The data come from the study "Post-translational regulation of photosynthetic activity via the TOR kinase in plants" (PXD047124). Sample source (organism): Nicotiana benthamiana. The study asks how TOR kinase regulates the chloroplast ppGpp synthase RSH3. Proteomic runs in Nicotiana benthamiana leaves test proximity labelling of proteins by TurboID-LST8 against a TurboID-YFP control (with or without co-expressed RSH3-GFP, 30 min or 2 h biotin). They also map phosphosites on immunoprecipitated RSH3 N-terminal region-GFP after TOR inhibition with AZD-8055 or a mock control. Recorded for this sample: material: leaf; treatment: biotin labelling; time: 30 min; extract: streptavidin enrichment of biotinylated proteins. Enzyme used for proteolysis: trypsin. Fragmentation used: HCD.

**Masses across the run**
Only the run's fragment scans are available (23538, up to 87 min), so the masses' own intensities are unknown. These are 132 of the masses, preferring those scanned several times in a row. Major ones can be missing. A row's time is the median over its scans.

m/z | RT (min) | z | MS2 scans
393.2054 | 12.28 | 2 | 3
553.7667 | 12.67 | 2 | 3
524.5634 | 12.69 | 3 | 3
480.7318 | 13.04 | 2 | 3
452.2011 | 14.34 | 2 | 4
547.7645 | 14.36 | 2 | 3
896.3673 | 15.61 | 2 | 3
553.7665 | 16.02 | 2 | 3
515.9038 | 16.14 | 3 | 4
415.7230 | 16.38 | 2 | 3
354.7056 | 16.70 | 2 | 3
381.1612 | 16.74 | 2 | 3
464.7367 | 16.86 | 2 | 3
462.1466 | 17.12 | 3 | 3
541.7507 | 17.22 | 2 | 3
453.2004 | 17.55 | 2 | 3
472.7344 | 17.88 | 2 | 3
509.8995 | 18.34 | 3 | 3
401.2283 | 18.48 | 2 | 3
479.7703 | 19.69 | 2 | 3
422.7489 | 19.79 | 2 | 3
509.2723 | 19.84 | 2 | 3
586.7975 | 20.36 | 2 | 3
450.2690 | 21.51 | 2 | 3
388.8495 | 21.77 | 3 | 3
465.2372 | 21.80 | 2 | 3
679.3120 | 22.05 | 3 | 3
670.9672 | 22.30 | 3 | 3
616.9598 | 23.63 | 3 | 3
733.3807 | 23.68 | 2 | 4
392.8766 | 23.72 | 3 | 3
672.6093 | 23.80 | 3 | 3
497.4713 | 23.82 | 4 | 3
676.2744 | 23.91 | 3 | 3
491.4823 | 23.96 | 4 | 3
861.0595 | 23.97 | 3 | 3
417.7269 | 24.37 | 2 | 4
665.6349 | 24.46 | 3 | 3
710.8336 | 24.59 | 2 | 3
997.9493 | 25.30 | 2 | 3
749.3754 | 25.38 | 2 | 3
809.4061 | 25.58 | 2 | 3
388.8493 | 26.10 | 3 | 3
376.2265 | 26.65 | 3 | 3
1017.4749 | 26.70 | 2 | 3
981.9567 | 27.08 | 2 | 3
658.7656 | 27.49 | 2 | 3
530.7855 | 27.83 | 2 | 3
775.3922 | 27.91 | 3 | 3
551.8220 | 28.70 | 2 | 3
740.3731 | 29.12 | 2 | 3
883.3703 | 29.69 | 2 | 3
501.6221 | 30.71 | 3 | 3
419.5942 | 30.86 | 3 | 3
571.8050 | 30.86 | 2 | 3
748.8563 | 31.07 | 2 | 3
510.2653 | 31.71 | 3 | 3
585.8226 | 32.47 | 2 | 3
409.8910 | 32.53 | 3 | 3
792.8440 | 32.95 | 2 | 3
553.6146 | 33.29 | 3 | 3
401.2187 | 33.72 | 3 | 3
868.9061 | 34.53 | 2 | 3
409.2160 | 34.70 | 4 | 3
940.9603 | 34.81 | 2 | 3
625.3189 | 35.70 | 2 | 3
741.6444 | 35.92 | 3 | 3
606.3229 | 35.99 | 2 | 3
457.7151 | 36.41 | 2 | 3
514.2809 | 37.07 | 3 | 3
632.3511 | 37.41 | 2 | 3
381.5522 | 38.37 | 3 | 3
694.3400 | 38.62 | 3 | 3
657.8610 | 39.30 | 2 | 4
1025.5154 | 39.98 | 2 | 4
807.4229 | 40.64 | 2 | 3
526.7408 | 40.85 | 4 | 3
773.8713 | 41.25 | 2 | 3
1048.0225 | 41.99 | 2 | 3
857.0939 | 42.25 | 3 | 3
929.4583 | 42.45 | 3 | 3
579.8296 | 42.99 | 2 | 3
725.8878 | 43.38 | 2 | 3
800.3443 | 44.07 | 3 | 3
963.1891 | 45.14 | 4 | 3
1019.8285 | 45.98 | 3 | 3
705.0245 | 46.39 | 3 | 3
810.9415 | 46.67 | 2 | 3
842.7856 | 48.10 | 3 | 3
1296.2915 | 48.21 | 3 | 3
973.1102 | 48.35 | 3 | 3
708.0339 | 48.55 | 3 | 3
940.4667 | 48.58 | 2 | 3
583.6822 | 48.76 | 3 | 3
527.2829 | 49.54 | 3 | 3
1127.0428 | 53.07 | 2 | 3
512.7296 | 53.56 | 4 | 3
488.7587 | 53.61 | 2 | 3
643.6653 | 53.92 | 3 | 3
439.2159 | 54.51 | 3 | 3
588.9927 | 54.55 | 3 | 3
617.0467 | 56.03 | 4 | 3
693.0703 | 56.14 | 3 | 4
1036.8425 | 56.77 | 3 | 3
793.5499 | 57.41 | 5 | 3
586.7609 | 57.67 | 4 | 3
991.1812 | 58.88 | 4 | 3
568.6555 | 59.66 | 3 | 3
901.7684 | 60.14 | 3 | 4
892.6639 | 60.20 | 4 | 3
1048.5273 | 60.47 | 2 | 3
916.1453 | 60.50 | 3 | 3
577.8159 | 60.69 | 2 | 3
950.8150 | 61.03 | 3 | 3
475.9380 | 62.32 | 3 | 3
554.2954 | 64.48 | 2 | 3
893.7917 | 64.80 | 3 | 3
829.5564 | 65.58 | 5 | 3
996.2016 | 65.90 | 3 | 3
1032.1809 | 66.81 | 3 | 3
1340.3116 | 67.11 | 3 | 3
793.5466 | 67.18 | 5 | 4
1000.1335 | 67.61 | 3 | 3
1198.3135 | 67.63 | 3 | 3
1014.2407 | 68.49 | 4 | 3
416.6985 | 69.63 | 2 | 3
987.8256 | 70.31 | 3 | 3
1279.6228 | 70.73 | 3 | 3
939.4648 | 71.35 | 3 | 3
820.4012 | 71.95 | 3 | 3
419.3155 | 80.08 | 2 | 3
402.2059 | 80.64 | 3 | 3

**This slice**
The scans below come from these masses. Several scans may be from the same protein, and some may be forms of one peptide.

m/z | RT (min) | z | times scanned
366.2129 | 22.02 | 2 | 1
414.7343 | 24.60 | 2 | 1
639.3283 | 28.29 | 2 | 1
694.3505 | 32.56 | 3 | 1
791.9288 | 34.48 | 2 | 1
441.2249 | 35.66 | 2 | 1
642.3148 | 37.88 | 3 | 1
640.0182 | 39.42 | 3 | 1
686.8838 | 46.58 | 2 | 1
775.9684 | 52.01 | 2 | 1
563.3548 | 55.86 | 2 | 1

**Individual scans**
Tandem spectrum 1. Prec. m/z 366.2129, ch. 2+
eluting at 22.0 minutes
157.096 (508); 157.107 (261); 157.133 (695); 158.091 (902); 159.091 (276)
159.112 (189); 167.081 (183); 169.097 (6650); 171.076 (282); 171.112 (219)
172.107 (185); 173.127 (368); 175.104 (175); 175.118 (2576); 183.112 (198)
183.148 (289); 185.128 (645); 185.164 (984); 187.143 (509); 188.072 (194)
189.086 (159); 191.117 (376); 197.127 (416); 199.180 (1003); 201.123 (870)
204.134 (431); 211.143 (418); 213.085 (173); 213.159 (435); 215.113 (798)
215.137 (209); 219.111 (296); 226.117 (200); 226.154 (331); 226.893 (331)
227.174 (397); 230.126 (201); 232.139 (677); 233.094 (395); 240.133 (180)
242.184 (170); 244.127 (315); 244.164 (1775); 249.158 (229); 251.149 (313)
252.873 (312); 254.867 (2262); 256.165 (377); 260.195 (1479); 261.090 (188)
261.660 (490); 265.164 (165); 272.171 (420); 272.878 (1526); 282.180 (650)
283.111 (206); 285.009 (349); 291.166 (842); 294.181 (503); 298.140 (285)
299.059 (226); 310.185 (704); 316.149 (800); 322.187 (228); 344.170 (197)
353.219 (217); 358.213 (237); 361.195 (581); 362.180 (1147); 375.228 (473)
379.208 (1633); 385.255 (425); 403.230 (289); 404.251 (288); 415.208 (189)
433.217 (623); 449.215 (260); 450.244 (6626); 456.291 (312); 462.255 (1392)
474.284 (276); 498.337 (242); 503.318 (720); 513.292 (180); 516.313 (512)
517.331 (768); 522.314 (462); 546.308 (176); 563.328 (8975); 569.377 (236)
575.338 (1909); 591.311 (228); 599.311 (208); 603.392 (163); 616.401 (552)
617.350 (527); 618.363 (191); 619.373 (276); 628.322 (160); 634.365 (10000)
Putative IDs:
* PAIAFGR (99%)
From: RT-TIP (LOC104240606, A0A1U7Y4Q3, Nicotiana sylvestris)
Annotated peaks: 175.118 y_1, 232.139 y_2, 379.208 y_3, 450.244 y_4, 563.328 y_5, 634.365 y_6, 169.097 b_2, 282.180 b_3, 353.219 b_4, 157.107 y_1-H2O, 158.091 y_1-NH3, 215.113 y_2-NH3, 361.195 y_3-H2O, 362.180 y_3-NH3, 433.217 y_4-NH3, 157.133 internal AI-CO, 185.128 internal AI, 191.117 internal AF-CO, 219.111 internal AF, 256.165 internal AIA, 403.230 internal AIAF

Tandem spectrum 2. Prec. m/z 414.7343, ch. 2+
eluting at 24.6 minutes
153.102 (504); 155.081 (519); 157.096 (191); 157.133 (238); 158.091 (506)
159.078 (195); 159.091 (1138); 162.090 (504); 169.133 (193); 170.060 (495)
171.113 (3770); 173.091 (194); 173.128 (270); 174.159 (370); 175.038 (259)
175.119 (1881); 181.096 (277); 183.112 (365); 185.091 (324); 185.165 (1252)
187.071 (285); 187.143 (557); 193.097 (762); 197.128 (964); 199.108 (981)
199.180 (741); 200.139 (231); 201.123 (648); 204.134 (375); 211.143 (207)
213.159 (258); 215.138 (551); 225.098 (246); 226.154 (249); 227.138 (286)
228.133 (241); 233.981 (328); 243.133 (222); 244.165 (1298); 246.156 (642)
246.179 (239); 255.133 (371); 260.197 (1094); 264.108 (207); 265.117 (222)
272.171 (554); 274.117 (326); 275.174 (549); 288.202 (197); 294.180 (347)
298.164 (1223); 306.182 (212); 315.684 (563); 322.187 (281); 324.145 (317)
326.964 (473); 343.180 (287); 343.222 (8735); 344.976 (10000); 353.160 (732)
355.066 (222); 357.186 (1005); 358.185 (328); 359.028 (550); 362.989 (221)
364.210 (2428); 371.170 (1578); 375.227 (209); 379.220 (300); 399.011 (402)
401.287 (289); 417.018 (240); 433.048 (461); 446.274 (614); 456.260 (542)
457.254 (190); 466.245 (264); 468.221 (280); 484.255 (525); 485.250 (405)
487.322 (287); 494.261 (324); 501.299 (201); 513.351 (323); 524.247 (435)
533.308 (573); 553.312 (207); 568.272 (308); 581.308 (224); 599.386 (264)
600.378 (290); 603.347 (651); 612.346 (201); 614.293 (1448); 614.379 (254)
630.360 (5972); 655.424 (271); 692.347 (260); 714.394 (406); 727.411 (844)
Putative IDs:
* TPPSWLK (65%)
From: 40S ribosomal protein S13 (LOC104230774, A0A1U7WXB7, Nicotiana sylvestris), if the peptide is right
Annotated peaks: 260.197 y_2, 446.274 y_3, 533.308 y_4, 630.360 y_5, 315.684 y_5 2+, 727.411 y_6, 364.210 y_6 2+, 199.108 b_2, 612.346 y_5-H2O, 181.096 b_2-H2O, 171.113 a_2, 353.160 internal PSW-H2O, 371.170 internal PSW, 468.221 internal PPSW, 484.255 internal PSWL, 581.308 internal PPSWL, 159.091 immonium W

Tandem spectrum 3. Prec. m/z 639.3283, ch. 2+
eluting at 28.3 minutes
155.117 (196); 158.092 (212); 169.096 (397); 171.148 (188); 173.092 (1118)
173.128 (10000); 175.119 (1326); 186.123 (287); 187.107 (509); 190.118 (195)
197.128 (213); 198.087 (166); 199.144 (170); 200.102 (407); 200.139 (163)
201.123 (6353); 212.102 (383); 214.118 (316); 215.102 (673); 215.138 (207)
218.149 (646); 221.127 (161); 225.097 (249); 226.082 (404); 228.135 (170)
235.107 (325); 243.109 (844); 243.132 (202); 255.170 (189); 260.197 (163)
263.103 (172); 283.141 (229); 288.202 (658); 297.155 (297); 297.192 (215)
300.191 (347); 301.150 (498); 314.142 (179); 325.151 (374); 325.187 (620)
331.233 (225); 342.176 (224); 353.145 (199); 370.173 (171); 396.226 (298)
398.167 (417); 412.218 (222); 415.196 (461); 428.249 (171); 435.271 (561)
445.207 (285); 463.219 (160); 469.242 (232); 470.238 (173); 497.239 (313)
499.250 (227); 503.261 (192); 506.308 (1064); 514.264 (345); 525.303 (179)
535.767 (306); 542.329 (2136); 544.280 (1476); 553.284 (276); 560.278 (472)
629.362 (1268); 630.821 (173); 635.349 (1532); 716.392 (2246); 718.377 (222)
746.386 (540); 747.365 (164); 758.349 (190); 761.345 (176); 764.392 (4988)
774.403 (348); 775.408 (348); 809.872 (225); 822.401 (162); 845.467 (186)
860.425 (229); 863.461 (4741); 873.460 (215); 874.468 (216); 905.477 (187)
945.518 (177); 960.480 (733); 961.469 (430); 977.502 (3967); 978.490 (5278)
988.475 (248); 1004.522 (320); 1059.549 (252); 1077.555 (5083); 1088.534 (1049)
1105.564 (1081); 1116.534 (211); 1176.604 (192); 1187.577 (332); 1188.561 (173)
Putative IDs:
* TAQNVEEAFIR (99%)
From: Ras-related protein RABB1c-like (LOC104219529, A0A1U7W1L1, Nicotiana sylvestris)
Annotated peaks: 175.119 y_1, 288.202 y_2, 435.271 y_3, 506.308 y_4, 635.349 y_5, 764.392 y_6, 863.461 y_7, 977.502 y_8, 1105.564 y_9, 553.284 y_9 2+, 1176.604 y_10, 173.092 b_2, 301.150 b_3, 415.196 b_4, 514.264 b_5, 158.092 y_1-NH3, 746.386 y_6-H2O, 747.365 y_6-NH3, 960.480 y_8-NH3, 1088.534 y_9-NH3, 544.280 y_9-H2O 2+, 283.141 b_3-H2O, 398.167 b_4-NH3, 497.239 b_5-NH3, 630.821 prec-NH3 2+, 342.176 internal QNV

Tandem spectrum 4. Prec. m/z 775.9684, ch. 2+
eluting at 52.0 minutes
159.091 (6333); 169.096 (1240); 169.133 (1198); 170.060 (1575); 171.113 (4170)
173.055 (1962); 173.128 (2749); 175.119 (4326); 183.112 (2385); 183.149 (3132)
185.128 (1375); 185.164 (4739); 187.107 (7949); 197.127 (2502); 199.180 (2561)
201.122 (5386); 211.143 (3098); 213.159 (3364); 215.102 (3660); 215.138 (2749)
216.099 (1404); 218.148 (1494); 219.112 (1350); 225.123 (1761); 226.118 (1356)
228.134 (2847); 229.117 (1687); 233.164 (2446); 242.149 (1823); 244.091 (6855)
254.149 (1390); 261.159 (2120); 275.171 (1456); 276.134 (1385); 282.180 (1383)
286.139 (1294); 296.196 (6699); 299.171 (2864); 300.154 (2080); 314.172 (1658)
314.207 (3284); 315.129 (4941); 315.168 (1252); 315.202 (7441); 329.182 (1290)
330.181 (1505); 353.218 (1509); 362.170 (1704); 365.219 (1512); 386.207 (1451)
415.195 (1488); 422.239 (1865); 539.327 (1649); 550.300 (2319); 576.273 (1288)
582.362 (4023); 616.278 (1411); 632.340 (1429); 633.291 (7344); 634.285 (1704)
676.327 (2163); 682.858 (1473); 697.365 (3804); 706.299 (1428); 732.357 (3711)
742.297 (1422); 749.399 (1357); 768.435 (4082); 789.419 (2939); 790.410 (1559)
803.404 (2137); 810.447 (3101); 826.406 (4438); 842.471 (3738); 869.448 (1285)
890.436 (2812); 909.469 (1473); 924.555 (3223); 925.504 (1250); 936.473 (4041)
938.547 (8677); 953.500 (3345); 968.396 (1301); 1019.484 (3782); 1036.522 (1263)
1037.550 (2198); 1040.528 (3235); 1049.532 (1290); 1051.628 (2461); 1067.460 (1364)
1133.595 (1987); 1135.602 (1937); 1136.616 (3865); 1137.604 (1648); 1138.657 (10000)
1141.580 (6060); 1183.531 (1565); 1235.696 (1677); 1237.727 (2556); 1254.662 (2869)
Putative IDs:
* LSLVSLGLWGPLPAK (99%)
From: non-specific serine/threonine protein kinase (LOC104244823, A0A1U7YIH3, Nicotiana sylvestris)
Annotated peaks: 218.148 y_2, 315.202 y_3, 582.362 y_6, 768.435 y_7, 938.547 y_9, 1051.628 y_10, 1138.657 y_11, 1237.727 y_12, 201.122 b_2, 314.207 b_3, 183.112 b_2-H2O, 296.196 b_3-H2O, 173.128 a_2, 282.180 internal LPA, 365.219 internal GPLP, 159.091 immonium W
Likely co-fragmented peptide: GIQITSGFFQIWR (2+, m/z 776.92): 171.113 b_2, 175.119 y_1, 299.171 b_3, 953.500 y_7, 1040.528 y_8, 1141.580 y_9, 1254.662 y_10

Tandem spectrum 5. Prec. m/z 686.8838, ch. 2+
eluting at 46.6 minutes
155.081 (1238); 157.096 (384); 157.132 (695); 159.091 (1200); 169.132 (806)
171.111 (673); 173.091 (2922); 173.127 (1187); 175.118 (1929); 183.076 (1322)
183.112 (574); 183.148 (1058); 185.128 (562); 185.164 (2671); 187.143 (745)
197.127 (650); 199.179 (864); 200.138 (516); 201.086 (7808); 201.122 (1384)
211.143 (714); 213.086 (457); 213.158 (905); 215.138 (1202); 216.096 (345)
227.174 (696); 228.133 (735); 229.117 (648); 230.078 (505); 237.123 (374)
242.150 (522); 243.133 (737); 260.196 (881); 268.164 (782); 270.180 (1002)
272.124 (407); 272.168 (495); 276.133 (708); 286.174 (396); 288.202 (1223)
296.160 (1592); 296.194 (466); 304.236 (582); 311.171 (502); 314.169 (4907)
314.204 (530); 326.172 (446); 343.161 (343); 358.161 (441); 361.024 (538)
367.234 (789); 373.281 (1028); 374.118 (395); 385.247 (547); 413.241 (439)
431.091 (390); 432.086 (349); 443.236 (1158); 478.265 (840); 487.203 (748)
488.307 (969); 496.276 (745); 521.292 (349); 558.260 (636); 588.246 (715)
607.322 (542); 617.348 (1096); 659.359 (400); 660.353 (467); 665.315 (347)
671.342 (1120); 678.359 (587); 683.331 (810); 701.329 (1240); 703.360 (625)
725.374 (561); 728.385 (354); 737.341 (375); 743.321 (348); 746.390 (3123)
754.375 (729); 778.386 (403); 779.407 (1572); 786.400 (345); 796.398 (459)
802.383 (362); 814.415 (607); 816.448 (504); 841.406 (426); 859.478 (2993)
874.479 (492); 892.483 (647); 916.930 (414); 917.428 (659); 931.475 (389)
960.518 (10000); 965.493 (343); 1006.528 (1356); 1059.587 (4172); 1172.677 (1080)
Putative IDs:
* EALVTLEEDLLK (99%)
From: serine--tRNA ligase (LOC104249443, A0A1U7YZN4, Nicotiana sylvestris)
Annotated peaks: 260.196 y_2, 373.281 y_3, 488.307 y_4, 617.348 y_5, 746.390 y_6, 859.478 y_7, 960.518 y_8, 1059.587 y_9, 1172.677 y_10, 201.086 b_2, 314.169 b_3, 413.241 b_4, 728.385 y_6-H2O, 521.292 y_9-H2O 2+, 183.076 b_2-H2O, 296.160 b_3-H2O, 496.276 b_5-H2O, 173.091 a_2, 286.174 a_3, 678.359 prec-NH3 2+, 157.132 internal AL-CO, 173.127 internal VT-CO, 183.112 internal VT-H2O, 185.128 internal AL, 185.164 internal LV-CO, 187.143 internal TL-CO, 197.127 internal TL-H2O, 199.179 internal LL-CO, 201.122 internal VT, 213.158 internal LV, 215.138 internal TL, 227.174 internal LL, 229.117 internal DL, 243.133 internal LE, 296.194 internal LVT-H2O, 314.204 internal LVT, 358.161 internal EDL, 374.118 internal EED, 487.203 internal LEED

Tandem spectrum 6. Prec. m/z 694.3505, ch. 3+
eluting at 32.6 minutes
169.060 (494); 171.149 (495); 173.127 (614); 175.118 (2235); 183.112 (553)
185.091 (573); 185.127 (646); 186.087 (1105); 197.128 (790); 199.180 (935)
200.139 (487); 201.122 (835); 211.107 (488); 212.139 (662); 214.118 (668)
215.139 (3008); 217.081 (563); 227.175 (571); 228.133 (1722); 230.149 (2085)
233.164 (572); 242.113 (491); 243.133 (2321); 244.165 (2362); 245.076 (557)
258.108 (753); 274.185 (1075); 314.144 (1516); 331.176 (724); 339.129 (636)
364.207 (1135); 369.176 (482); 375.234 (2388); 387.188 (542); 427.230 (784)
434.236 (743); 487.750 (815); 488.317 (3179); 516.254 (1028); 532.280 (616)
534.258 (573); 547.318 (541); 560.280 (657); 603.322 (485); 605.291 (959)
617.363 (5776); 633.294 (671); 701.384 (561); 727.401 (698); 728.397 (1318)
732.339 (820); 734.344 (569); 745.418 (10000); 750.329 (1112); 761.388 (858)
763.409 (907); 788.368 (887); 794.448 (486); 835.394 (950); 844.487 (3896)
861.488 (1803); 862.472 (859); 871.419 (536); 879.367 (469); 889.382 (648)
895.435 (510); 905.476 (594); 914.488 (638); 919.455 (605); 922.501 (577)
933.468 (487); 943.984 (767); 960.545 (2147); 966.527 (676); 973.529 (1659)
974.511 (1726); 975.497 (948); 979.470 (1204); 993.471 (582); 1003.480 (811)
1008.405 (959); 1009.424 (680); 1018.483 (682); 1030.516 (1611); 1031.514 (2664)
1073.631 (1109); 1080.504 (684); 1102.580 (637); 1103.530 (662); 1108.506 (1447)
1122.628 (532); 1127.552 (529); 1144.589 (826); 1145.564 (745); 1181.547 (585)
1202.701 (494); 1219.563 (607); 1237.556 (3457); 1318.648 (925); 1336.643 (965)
Putative IDs:
* TKPSTTFTDEEVQELTVR (99%)
From: malate dehydrogenase (LOC104227965, A0A1U7WVE0, Nicotiana sylvestris)
Annotated peaks: 175.118 y_1, 274.185 y_2, 375.234 y_3, 488.317 y_4, 617.363 y_5, 745.418 y_6, 844.487 y_7, 973.529 y_8, 1102.580 y_9, 1318.648 y_11, 230.149 b_2, 979.470 b_9, 1108.506 b_10, 1237.556 b_11, 727.401 y_6-H2O, 728.397 y_6-NH3, 364.207 y_6-H2O 2+, 212.139 b_2-H2O, 788.368 b_14-H2O 2+, 895.435 b_16-H2O 2+, 173.127 internal TV-CO, 183.112 internal TV-H2O, 185.091 internal PS, 197.128 internal LT-H2O, 200.139 internal VQ-CO, 201.122 internal TV, 215.139 internal LT, 217.081 internal TD, 228.133 internal VQ, 243.133 internal EL, 245.076 internal DE, 258.108 internal QE, 387.188 internal PSTT, 534.258 internal PSTTF

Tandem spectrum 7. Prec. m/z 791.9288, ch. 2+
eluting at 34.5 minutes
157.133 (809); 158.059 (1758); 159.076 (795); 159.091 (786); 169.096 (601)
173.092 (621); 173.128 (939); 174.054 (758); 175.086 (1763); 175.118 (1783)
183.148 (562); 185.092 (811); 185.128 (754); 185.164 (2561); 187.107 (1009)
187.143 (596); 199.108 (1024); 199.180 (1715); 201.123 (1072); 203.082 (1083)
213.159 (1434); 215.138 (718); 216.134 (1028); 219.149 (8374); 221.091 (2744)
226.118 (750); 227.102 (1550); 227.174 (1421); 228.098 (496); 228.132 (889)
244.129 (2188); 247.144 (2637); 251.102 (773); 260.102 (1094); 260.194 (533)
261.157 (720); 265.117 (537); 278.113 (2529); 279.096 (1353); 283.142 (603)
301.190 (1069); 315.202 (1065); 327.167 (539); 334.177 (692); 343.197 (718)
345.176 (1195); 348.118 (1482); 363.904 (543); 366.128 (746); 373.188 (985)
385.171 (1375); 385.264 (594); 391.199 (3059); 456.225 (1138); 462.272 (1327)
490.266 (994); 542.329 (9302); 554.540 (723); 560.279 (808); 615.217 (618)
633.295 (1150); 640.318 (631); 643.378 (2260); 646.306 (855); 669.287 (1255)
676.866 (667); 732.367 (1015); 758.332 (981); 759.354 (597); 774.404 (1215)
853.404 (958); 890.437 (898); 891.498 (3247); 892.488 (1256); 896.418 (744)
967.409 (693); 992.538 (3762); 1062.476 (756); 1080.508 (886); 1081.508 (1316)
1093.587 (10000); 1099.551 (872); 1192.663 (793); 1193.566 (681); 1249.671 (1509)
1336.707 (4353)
Putative IDs:
* FVSGVTTTFTPGAGLK (99%)
From: Thioredoxin-like protein AAED1, chloroplastic (LOC104224312, A0A1U7W2G1, Nicotiana sylvestris)
Annotated peaks: 260.194 y_2, 542.329 y_6, 643.378 y_7, 891.498 y_9, 992.538 y_10, 1093.587 y_11, 1192.663 y_12, 1249.671 y_13, 1336.707 y_14, 247.144 b_2, 334.177 b_3, 391.199 b_4, 490.266 b_5, 373.188 b_4-H2O, 219.149 a_2, 462.272 a_5, 169.096 internal VS-H2O, 173.128 internal VT-CO, 187.107 internal VS, 199.108 internal TP, 201.123 internal VT, 226.118 internal PGA, 244.129 internal VSG, 283.142 internal PGAG, 327.167 internal TPGA, 343.197 internal VSGV, 345.176 internal SGVT

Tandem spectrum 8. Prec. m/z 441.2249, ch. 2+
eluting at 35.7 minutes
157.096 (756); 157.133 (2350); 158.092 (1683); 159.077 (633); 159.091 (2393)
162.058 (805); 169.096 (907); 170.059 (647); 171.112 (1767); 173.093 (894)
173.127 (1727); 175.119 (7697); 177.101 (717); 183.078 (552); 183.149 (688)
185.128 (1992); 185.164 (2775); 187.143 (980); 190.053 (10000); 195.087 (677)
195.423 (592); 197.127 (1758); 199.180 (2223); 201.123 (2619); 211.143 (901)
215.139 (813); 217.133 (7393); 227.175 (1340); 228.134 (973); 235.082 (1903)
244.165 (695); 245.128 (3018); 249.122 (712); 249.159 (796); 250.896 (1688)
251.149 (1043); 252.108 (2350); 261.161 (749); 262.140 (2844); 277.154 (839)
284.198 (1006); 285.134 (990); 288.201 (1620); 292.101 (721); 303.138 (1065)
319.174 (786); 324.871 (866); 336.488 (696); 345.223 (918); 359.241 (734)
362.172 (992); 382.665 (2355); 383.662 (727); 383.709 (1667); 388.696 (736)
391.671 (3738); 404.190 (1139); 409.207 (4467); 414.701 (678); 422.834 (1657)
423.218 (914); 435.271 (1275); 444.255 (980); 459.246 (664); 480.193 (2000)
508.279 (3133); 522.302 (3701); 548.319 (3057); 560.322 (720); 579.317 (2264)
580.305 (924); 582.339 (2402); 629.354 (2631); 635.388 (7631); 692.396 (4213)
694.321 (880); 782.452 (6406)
Putative IDs:
* (+42.01)-M(+15.99)LAVFDK (99%)
From: Stem-specific protein TSJT1-like (LOC107810217, A0A1S4BNK5, Nicotiana tabacum)
Annotated peaks: 262.140 y_2, 409.207 y_3, 508.279 y_4, 579.317 y_5, 692.396 y_6, 190.053 b_1, 303.138 b_2, 162.058 a_1

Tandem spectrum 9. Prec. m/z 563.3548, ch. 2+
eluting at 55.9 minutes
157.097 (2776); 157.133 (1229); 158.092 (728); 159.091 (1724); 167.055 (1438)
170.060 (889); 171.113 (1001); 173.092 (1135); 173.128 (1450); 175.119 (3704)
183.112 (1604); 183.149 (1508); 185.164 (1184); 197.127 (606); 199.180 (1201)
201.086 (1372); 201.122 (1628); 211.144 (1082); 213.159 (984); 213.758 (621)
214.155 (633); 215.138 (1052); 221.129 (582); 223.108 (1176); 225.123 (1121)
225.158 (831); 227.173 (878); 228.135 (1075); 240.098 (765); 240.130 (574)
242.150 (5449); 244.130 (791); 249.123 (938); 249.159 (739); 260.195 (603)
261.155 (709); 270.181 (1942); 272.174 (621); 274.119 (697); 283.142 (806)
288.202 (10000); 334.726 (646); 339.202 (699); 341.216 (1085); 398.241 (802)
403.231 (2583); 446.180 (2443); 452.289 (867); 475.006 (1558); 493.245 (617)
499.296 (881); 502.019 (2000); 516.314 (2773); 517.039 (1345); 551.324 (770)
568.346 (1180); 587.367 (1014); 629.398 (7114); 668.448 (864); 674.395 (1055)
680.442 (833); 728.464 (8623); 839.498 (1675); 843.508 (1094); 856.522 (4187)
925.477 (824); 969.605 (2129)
Putative IDs:
* GVLQVLLDLR (99%)
From: Conserved oligomeric Golgi complex subunit 1 (LOC104234247, A0A1U7XGN0, Nicotiana sylvestris)
Annotated peaks: 175.119 y_1, 288.202 y_2, 403.231 y_3, 516.314 y_4, 629.398 y_5, 728.464 y_6, 856.522 y_7, 969.605 y_8, 157.097 b_2, 270.181 b_3, 398.241 b_4, 158.092 y_1-NH3, 839.498 y_7-NH3, 185.164 internal VL-CO, 199.180 internal LL-CO, 213.159 internal VL, 214.155 internal LQ-CO, 227.173 internal LL, 228.135 internal QV, 242.150 internal LQ, 341.216 internal VLQ

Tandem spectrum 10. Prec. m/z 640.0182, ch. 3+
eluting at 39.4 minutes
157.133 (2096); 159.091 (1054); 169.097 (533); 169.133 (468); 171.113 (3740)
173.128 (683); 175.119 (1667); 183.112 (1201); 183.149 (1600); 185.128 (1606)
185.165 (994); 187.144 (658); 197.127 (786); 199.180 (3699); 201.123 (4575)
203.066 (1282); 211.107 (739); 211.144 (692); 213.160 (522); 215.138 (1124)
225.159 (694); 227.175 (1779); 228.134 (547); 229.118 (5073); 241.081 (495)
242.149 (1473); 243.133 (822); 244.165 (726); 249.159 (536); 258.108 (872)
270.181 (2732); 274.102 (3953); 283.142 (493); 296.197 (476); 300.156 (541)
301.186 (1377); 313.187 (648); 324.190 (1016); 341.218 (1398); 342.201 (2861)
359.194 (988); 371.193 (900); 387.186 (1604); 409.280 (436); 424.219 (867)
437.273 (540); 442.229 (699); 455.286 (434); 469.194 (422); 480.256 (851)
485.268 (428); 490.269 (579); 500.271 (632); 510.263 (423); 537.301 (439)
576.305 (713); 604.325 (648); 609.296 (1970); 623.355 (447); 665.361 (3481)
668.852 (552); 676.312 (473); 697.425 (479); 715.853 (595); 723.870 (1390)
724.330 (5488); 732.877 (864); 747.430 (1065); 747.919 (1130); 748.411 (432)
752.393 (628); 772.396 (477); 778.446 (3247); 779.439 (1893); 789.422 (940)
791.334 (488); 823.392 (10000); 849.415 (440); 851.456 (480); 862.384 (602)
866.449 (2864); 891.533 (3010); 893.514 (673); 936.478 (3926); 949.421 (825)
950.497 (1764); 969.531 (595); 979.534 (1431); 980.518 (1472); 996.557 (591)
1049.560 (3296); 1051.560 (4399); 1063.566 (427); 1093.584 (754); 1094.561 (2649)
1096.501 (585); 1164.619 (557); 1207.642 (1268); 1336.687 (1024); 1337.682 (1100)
Putative IDs:
* GLVAIQELDLSNNHLGPK (99%)
From: non-specific serine/threonine protein kinase (LOC104244823, A0A1U7YIH3, Nicotiana sylvestris)
Annotated peaks: 244.165 y_2, 301.186 y_3, 866.449 y_8, 979.534 y_9, 490.269 y_9 2+, 1094.561 y_10, 1207.642 y_11, 604.325 y_11 2+, 1336.687 y_12, 668.852 y_12 2+, 732.877 y_13 2+, 789.422 y_14 2+, 171.113 b_2, 270.181 b_3, 341.218 b_4, 849.415 y_8-NH3, 723.870 y_13-H2O 2+, 1337.682 y_12 M+1

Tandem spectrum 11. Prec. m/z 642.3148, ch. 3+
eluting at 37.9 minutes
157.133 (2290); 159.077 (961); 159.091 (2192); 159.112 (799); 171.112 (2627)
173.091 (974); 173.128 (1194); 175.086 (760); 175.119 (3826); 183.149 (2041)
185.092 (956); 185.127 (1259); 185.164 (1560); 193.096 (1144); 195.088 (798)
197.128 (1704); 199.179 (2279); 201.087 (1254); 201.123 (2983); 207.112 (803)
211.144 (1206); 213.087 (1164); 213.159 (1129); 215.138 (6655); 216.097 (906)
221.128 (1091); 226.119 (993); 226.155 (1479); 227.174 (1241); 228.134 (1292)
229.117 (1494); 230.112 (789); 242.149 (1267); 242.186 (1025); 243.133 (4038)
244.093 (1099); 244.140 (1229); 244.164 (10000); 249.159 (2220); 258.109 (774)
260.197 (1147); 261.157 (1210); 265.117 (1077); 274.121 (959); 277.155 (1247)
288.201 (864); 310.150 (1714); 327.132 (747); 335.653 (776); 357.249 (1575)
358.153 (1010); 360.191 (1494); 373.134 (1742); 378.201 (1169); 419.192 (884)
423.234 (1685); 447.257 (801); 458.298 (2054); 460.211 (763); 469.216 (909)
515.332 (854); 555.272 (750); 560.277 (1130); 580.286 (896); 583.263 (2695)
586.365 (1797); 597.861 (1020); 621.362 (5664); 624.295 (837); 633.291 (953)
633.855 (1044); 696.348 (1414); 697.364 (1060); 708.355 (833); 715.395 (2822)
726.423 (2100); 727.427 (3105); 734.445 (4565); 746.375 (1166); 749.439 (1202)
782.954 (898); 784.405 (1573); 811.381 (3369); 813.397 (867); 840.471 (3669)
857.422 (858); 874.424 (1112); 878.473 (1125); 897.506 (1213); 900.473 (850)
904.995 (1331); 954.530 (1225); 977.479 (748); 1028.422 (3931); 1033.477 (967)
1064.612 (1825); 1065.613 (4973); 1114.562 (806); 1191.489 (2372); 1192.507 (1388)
Putative IDs:
* ATHIC(+57.02)LDC(+57.02)GYIYTLPK (99%)
From: Uncharacterized protein LOC104230935 (LOC104230935, A0A1U7WU73, Nicotiana sylvestris)
Annotated peaks: 244.164 y_2, 357.249 y_3, 458.298 y_4, 621.362 y_5, 734.445 y_6, 897.506 y_7, 954.530 y_8, 1114.562 y_9, 173.091 b_2, 310.150 b_3, 423.234 b_4, 583.263 b_5, 696.348 b_6, 811.381 b_7, 1028.422 b_9, 1191.489 b_10, 226.155 y_2-H2O, 555.272 a_5, 360.191 internal IYT-H2O, 378.201 internal IYT

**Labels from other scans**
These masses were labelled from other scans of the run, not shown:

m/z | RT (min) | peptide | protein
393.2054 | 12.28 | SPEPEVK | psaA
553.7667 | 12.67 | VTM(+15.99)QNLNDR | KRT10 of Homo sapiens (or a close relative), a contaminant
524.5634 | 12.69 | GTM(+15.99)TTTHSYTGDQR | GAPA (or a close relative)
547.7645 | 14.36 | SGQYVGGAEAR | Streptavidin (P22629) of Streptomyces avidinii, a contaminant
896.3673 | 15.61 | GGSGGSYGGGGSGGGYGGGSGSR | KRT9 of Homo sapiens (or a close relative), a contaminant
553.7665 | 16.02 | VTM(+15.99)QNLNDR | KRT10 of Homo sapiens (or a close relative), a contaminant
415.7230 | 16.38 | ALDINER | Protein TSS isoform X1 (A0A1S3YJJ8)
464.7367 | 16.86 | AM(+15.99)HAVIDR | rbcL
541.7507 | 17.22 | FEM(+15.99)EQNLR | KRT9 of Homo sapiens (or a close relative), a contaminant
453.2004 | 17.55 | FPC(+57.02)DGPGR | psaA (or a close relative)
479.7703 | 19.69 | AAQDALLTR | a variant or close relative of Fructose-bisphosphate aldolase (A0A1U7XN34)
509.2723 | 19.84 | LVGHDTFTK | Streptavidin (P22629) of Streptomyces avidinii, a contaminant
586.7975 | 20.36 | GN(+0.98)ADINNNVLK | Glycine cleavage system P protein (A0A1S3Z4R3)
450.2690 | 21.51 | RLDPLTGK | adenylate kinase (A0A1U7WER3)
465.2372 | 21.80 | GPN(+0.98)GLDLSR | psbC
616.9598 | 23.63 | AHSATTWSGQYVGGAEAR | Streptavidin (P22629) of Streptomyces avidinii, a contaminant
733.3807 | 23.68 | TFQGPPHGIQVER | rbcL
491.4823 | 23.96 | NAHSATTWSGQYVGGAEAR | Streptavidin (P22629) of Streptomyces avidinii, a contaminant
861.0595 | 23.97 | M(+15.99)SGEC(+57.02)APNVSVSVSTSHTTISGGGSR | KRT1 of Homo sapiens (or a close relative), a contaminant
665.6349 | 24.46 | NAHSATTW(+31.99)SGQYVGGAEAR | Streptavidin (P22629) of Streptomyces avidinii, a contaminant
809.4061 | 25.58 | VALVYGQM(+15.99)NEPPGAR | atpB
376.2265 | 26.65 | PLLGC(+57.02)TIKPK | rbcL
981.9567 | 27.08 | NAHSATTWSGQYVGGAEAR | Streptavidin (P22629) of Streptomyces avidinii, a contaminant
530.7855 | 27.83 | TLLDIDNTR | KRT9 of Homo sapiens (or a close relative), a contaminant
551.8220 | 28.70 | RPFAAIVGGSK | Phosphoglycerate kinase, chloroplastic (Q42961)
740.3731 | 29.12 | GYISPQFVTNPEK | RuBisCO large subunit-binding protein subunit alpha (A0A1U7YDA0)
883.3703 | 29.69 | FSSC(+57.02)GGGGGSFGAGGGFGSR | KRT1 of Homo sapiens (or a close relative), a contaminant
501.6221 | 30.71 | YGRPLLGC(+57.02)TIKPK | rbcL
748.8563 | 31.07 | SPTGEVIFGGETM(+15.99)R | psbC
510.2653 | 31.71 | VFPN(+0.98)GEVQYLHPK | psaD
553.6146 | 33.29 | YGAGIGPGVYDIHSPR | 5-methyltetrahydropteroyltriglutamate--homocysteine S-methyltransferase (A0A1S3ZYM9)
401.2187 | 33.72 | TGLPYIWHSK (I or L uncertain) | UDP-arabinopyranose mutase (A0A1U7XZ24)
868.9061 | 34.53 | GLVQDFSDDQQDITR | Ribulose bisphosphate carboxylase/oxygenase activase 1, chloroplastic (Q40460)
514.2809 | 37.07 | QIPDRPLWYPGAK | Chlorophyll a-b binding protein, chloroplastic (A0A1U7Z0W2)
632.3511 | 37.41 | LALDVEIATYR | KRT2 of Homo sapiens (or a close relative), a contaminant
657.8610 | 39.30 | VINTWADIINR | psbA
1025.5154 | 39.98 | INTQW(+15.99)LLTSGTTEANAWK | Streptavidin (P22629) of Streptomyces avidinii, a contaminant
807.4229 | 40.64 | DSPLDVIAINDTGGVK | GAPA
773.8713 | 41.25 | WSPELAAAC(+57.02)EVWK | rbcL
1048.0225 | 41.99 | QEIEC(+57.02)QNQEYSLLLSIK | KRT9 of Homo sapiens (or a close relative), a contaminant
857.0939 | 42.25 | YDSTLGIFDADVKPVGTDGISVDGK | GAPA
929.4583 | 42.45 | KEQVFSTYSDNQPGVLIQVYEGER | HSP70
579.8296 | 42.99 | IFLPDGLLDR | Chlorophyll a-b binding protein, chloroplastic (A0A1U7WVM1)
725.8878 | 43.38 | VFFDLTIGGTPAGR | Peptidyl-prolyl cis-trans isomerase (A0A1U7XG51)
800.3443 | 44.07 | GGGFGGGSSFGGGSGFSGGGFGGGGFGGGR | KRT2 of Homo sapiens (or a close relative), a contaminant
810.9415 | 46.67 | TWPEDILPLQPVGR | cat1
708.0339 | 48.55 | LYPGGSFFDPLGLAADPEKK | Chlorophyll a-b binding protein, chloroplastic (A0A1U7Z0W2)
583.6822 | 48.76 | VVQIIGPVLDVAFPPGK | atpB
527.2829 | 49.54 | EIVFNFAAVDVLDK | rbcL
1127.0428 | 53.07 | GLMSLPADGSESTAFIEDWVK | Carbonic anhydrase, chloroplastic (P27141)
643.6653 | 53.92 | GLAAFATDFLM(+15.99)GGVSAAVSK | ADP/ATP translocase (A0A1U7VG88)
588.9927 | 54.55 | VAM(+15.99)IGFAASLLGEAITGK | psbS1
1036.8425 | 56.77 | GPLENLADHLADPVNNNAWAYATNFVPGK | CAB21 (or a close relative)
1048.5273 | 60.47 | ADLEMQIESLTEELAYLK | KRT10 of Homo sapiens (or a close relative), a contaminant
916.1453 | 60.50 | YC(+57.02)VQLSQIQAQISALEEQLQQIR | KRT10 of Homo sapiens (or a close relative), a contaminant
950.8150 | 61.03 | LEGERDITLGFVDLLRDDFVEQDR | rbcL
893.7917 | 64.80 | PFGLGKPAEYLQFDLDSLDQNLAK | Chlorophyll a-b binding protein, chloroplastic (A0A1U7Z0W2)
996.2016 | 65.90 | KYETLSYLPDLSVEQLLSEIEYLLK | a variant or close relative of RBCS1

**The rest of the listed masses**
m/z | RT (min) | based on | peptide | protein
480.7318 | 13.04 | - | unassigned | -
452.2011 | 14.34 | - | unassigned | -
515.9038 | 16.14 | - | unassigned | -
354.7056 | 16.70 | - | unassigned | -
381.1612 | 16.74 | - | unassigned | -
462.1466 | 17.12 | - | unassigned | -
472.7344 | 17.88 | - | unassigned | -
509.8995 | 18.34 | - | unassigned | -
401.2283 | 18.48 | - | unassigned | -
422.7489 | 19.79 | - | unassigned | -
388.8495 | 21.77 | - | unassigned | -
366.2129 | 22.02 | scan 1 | PAIAFGR | RT-TIP (A0A1U7Y4Q3)
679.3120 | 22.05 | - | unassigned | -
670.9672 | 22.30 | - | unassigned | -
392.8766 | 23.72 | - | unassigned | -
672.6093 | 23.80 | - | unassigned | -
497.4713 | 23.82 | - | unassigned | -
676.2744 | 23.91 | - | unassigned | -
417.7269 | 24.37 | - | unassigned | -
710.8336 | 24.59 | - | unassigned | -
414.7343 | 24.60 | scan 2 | TPPSWLK (uncertain) | 40S ribosomal protein S13 (A0A1U7WXB7), if the peptide is right
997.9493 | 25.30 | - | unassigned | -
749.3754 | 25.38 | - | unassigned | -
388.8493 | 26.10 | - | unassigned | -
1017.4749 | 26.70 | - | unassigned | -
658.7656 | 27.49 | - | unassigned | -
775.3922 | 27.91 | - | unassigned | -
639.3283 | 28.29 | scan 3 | TAQNVEEAFIR | Ras-related protein RABB1c-like (A0A1U7W1L1)
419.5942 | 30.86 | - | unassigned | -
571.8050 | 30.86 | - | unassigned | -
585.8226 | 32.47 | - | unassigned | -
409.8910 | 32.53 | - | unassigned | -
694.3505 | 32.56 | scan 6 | TKPSTTFTDEEVQELTVR | malate dehydrogenase (A0A1U7WVE0)
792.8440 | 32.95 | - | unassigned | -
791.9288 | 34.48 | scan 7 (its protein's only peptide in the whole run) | FVSGVTTTFTPGAGLK | Thioredoxin-like protein AAED1, chloroplastic (A0A1U7W2G1) (rests on one peptide)
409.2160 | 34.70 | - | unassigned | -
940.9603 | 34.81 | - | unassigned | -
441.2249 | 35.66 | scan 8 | (+42.01)-M(+15.99)LAVFDK | Stem-specific protein TSJT1-like (A0A1S4BNK5)
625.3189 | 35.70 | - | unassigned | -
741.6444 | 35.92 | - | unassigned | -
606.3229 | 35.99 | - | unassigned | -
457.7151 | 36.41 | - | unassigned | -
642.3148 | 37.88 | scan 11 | ATHIC(+57.02)LDC(+57.02)GYIYTLPK | Uncharacterized protein LOC104230935 (A0A1U7WU73)
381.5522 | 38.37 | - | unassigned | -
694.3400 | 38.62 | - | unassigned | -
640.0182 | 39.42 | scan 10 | GLVAIQELDLSNNHLGPK | non-specific serine/threonine protein kinase (A0A1U7YIH3)
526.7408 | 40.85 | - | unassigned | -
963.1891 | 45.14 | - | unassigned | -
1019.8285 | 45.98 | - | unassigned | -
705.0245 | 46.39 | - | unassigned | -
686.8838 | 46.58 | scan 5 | EALVTLEEDLLK | serine--tRNA ligase (A0A1U7YZN4)
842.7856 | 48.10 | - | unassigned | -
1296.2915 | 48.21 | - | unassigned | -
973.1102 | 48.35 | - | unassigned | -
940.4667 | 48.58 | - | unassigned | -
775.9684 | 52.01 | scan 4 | LSLVSLGLWGPLPAK | non-specific serine/threonine protein kinase (A0A1U7YIH3)
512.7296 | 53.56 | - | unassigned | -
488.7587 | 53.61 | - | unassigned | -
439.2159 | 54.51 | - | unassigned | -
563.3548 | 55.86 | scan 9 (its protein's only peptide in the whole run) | GVLQVLLDLR | Conserved oligomeric Golgi complex subunit 1 (A0A1U7XGN0) (rests on one peptide)
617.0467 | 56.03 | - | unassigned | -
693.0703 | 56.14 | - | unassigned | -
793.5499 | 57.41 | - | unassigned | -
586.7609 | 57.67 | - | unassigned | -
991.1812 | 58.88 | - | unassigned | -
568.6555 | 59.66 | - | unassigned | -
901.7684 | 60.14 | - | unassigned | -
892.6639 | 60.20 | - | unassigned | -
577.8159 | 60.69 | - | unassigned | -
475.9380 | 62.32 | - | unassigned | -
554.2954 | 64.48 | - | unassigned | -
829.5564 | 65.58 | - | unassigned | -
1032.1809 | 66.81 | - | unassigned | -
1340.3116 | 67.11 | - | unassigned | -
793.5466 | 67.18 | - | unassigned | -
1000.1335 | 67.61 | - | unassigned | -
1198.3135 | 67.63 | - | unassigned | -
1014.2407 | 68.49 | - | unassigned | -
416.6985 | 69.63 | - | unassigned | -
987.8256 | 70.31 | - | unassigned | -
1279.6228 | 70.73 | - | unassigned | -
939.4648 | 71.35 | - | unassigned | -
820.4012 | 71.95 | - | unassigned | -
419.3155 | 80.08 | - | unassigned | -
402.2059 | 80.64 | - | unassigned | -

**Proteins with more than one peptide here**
- Scans 4 and 10: 2 peptides of non-specific serine/threonine protein kinase (LOC104244823, A0A1U7YIH3, Nicotiana sylvestris). These scans cover residues 123-137 and 187-204 of its 743 residues.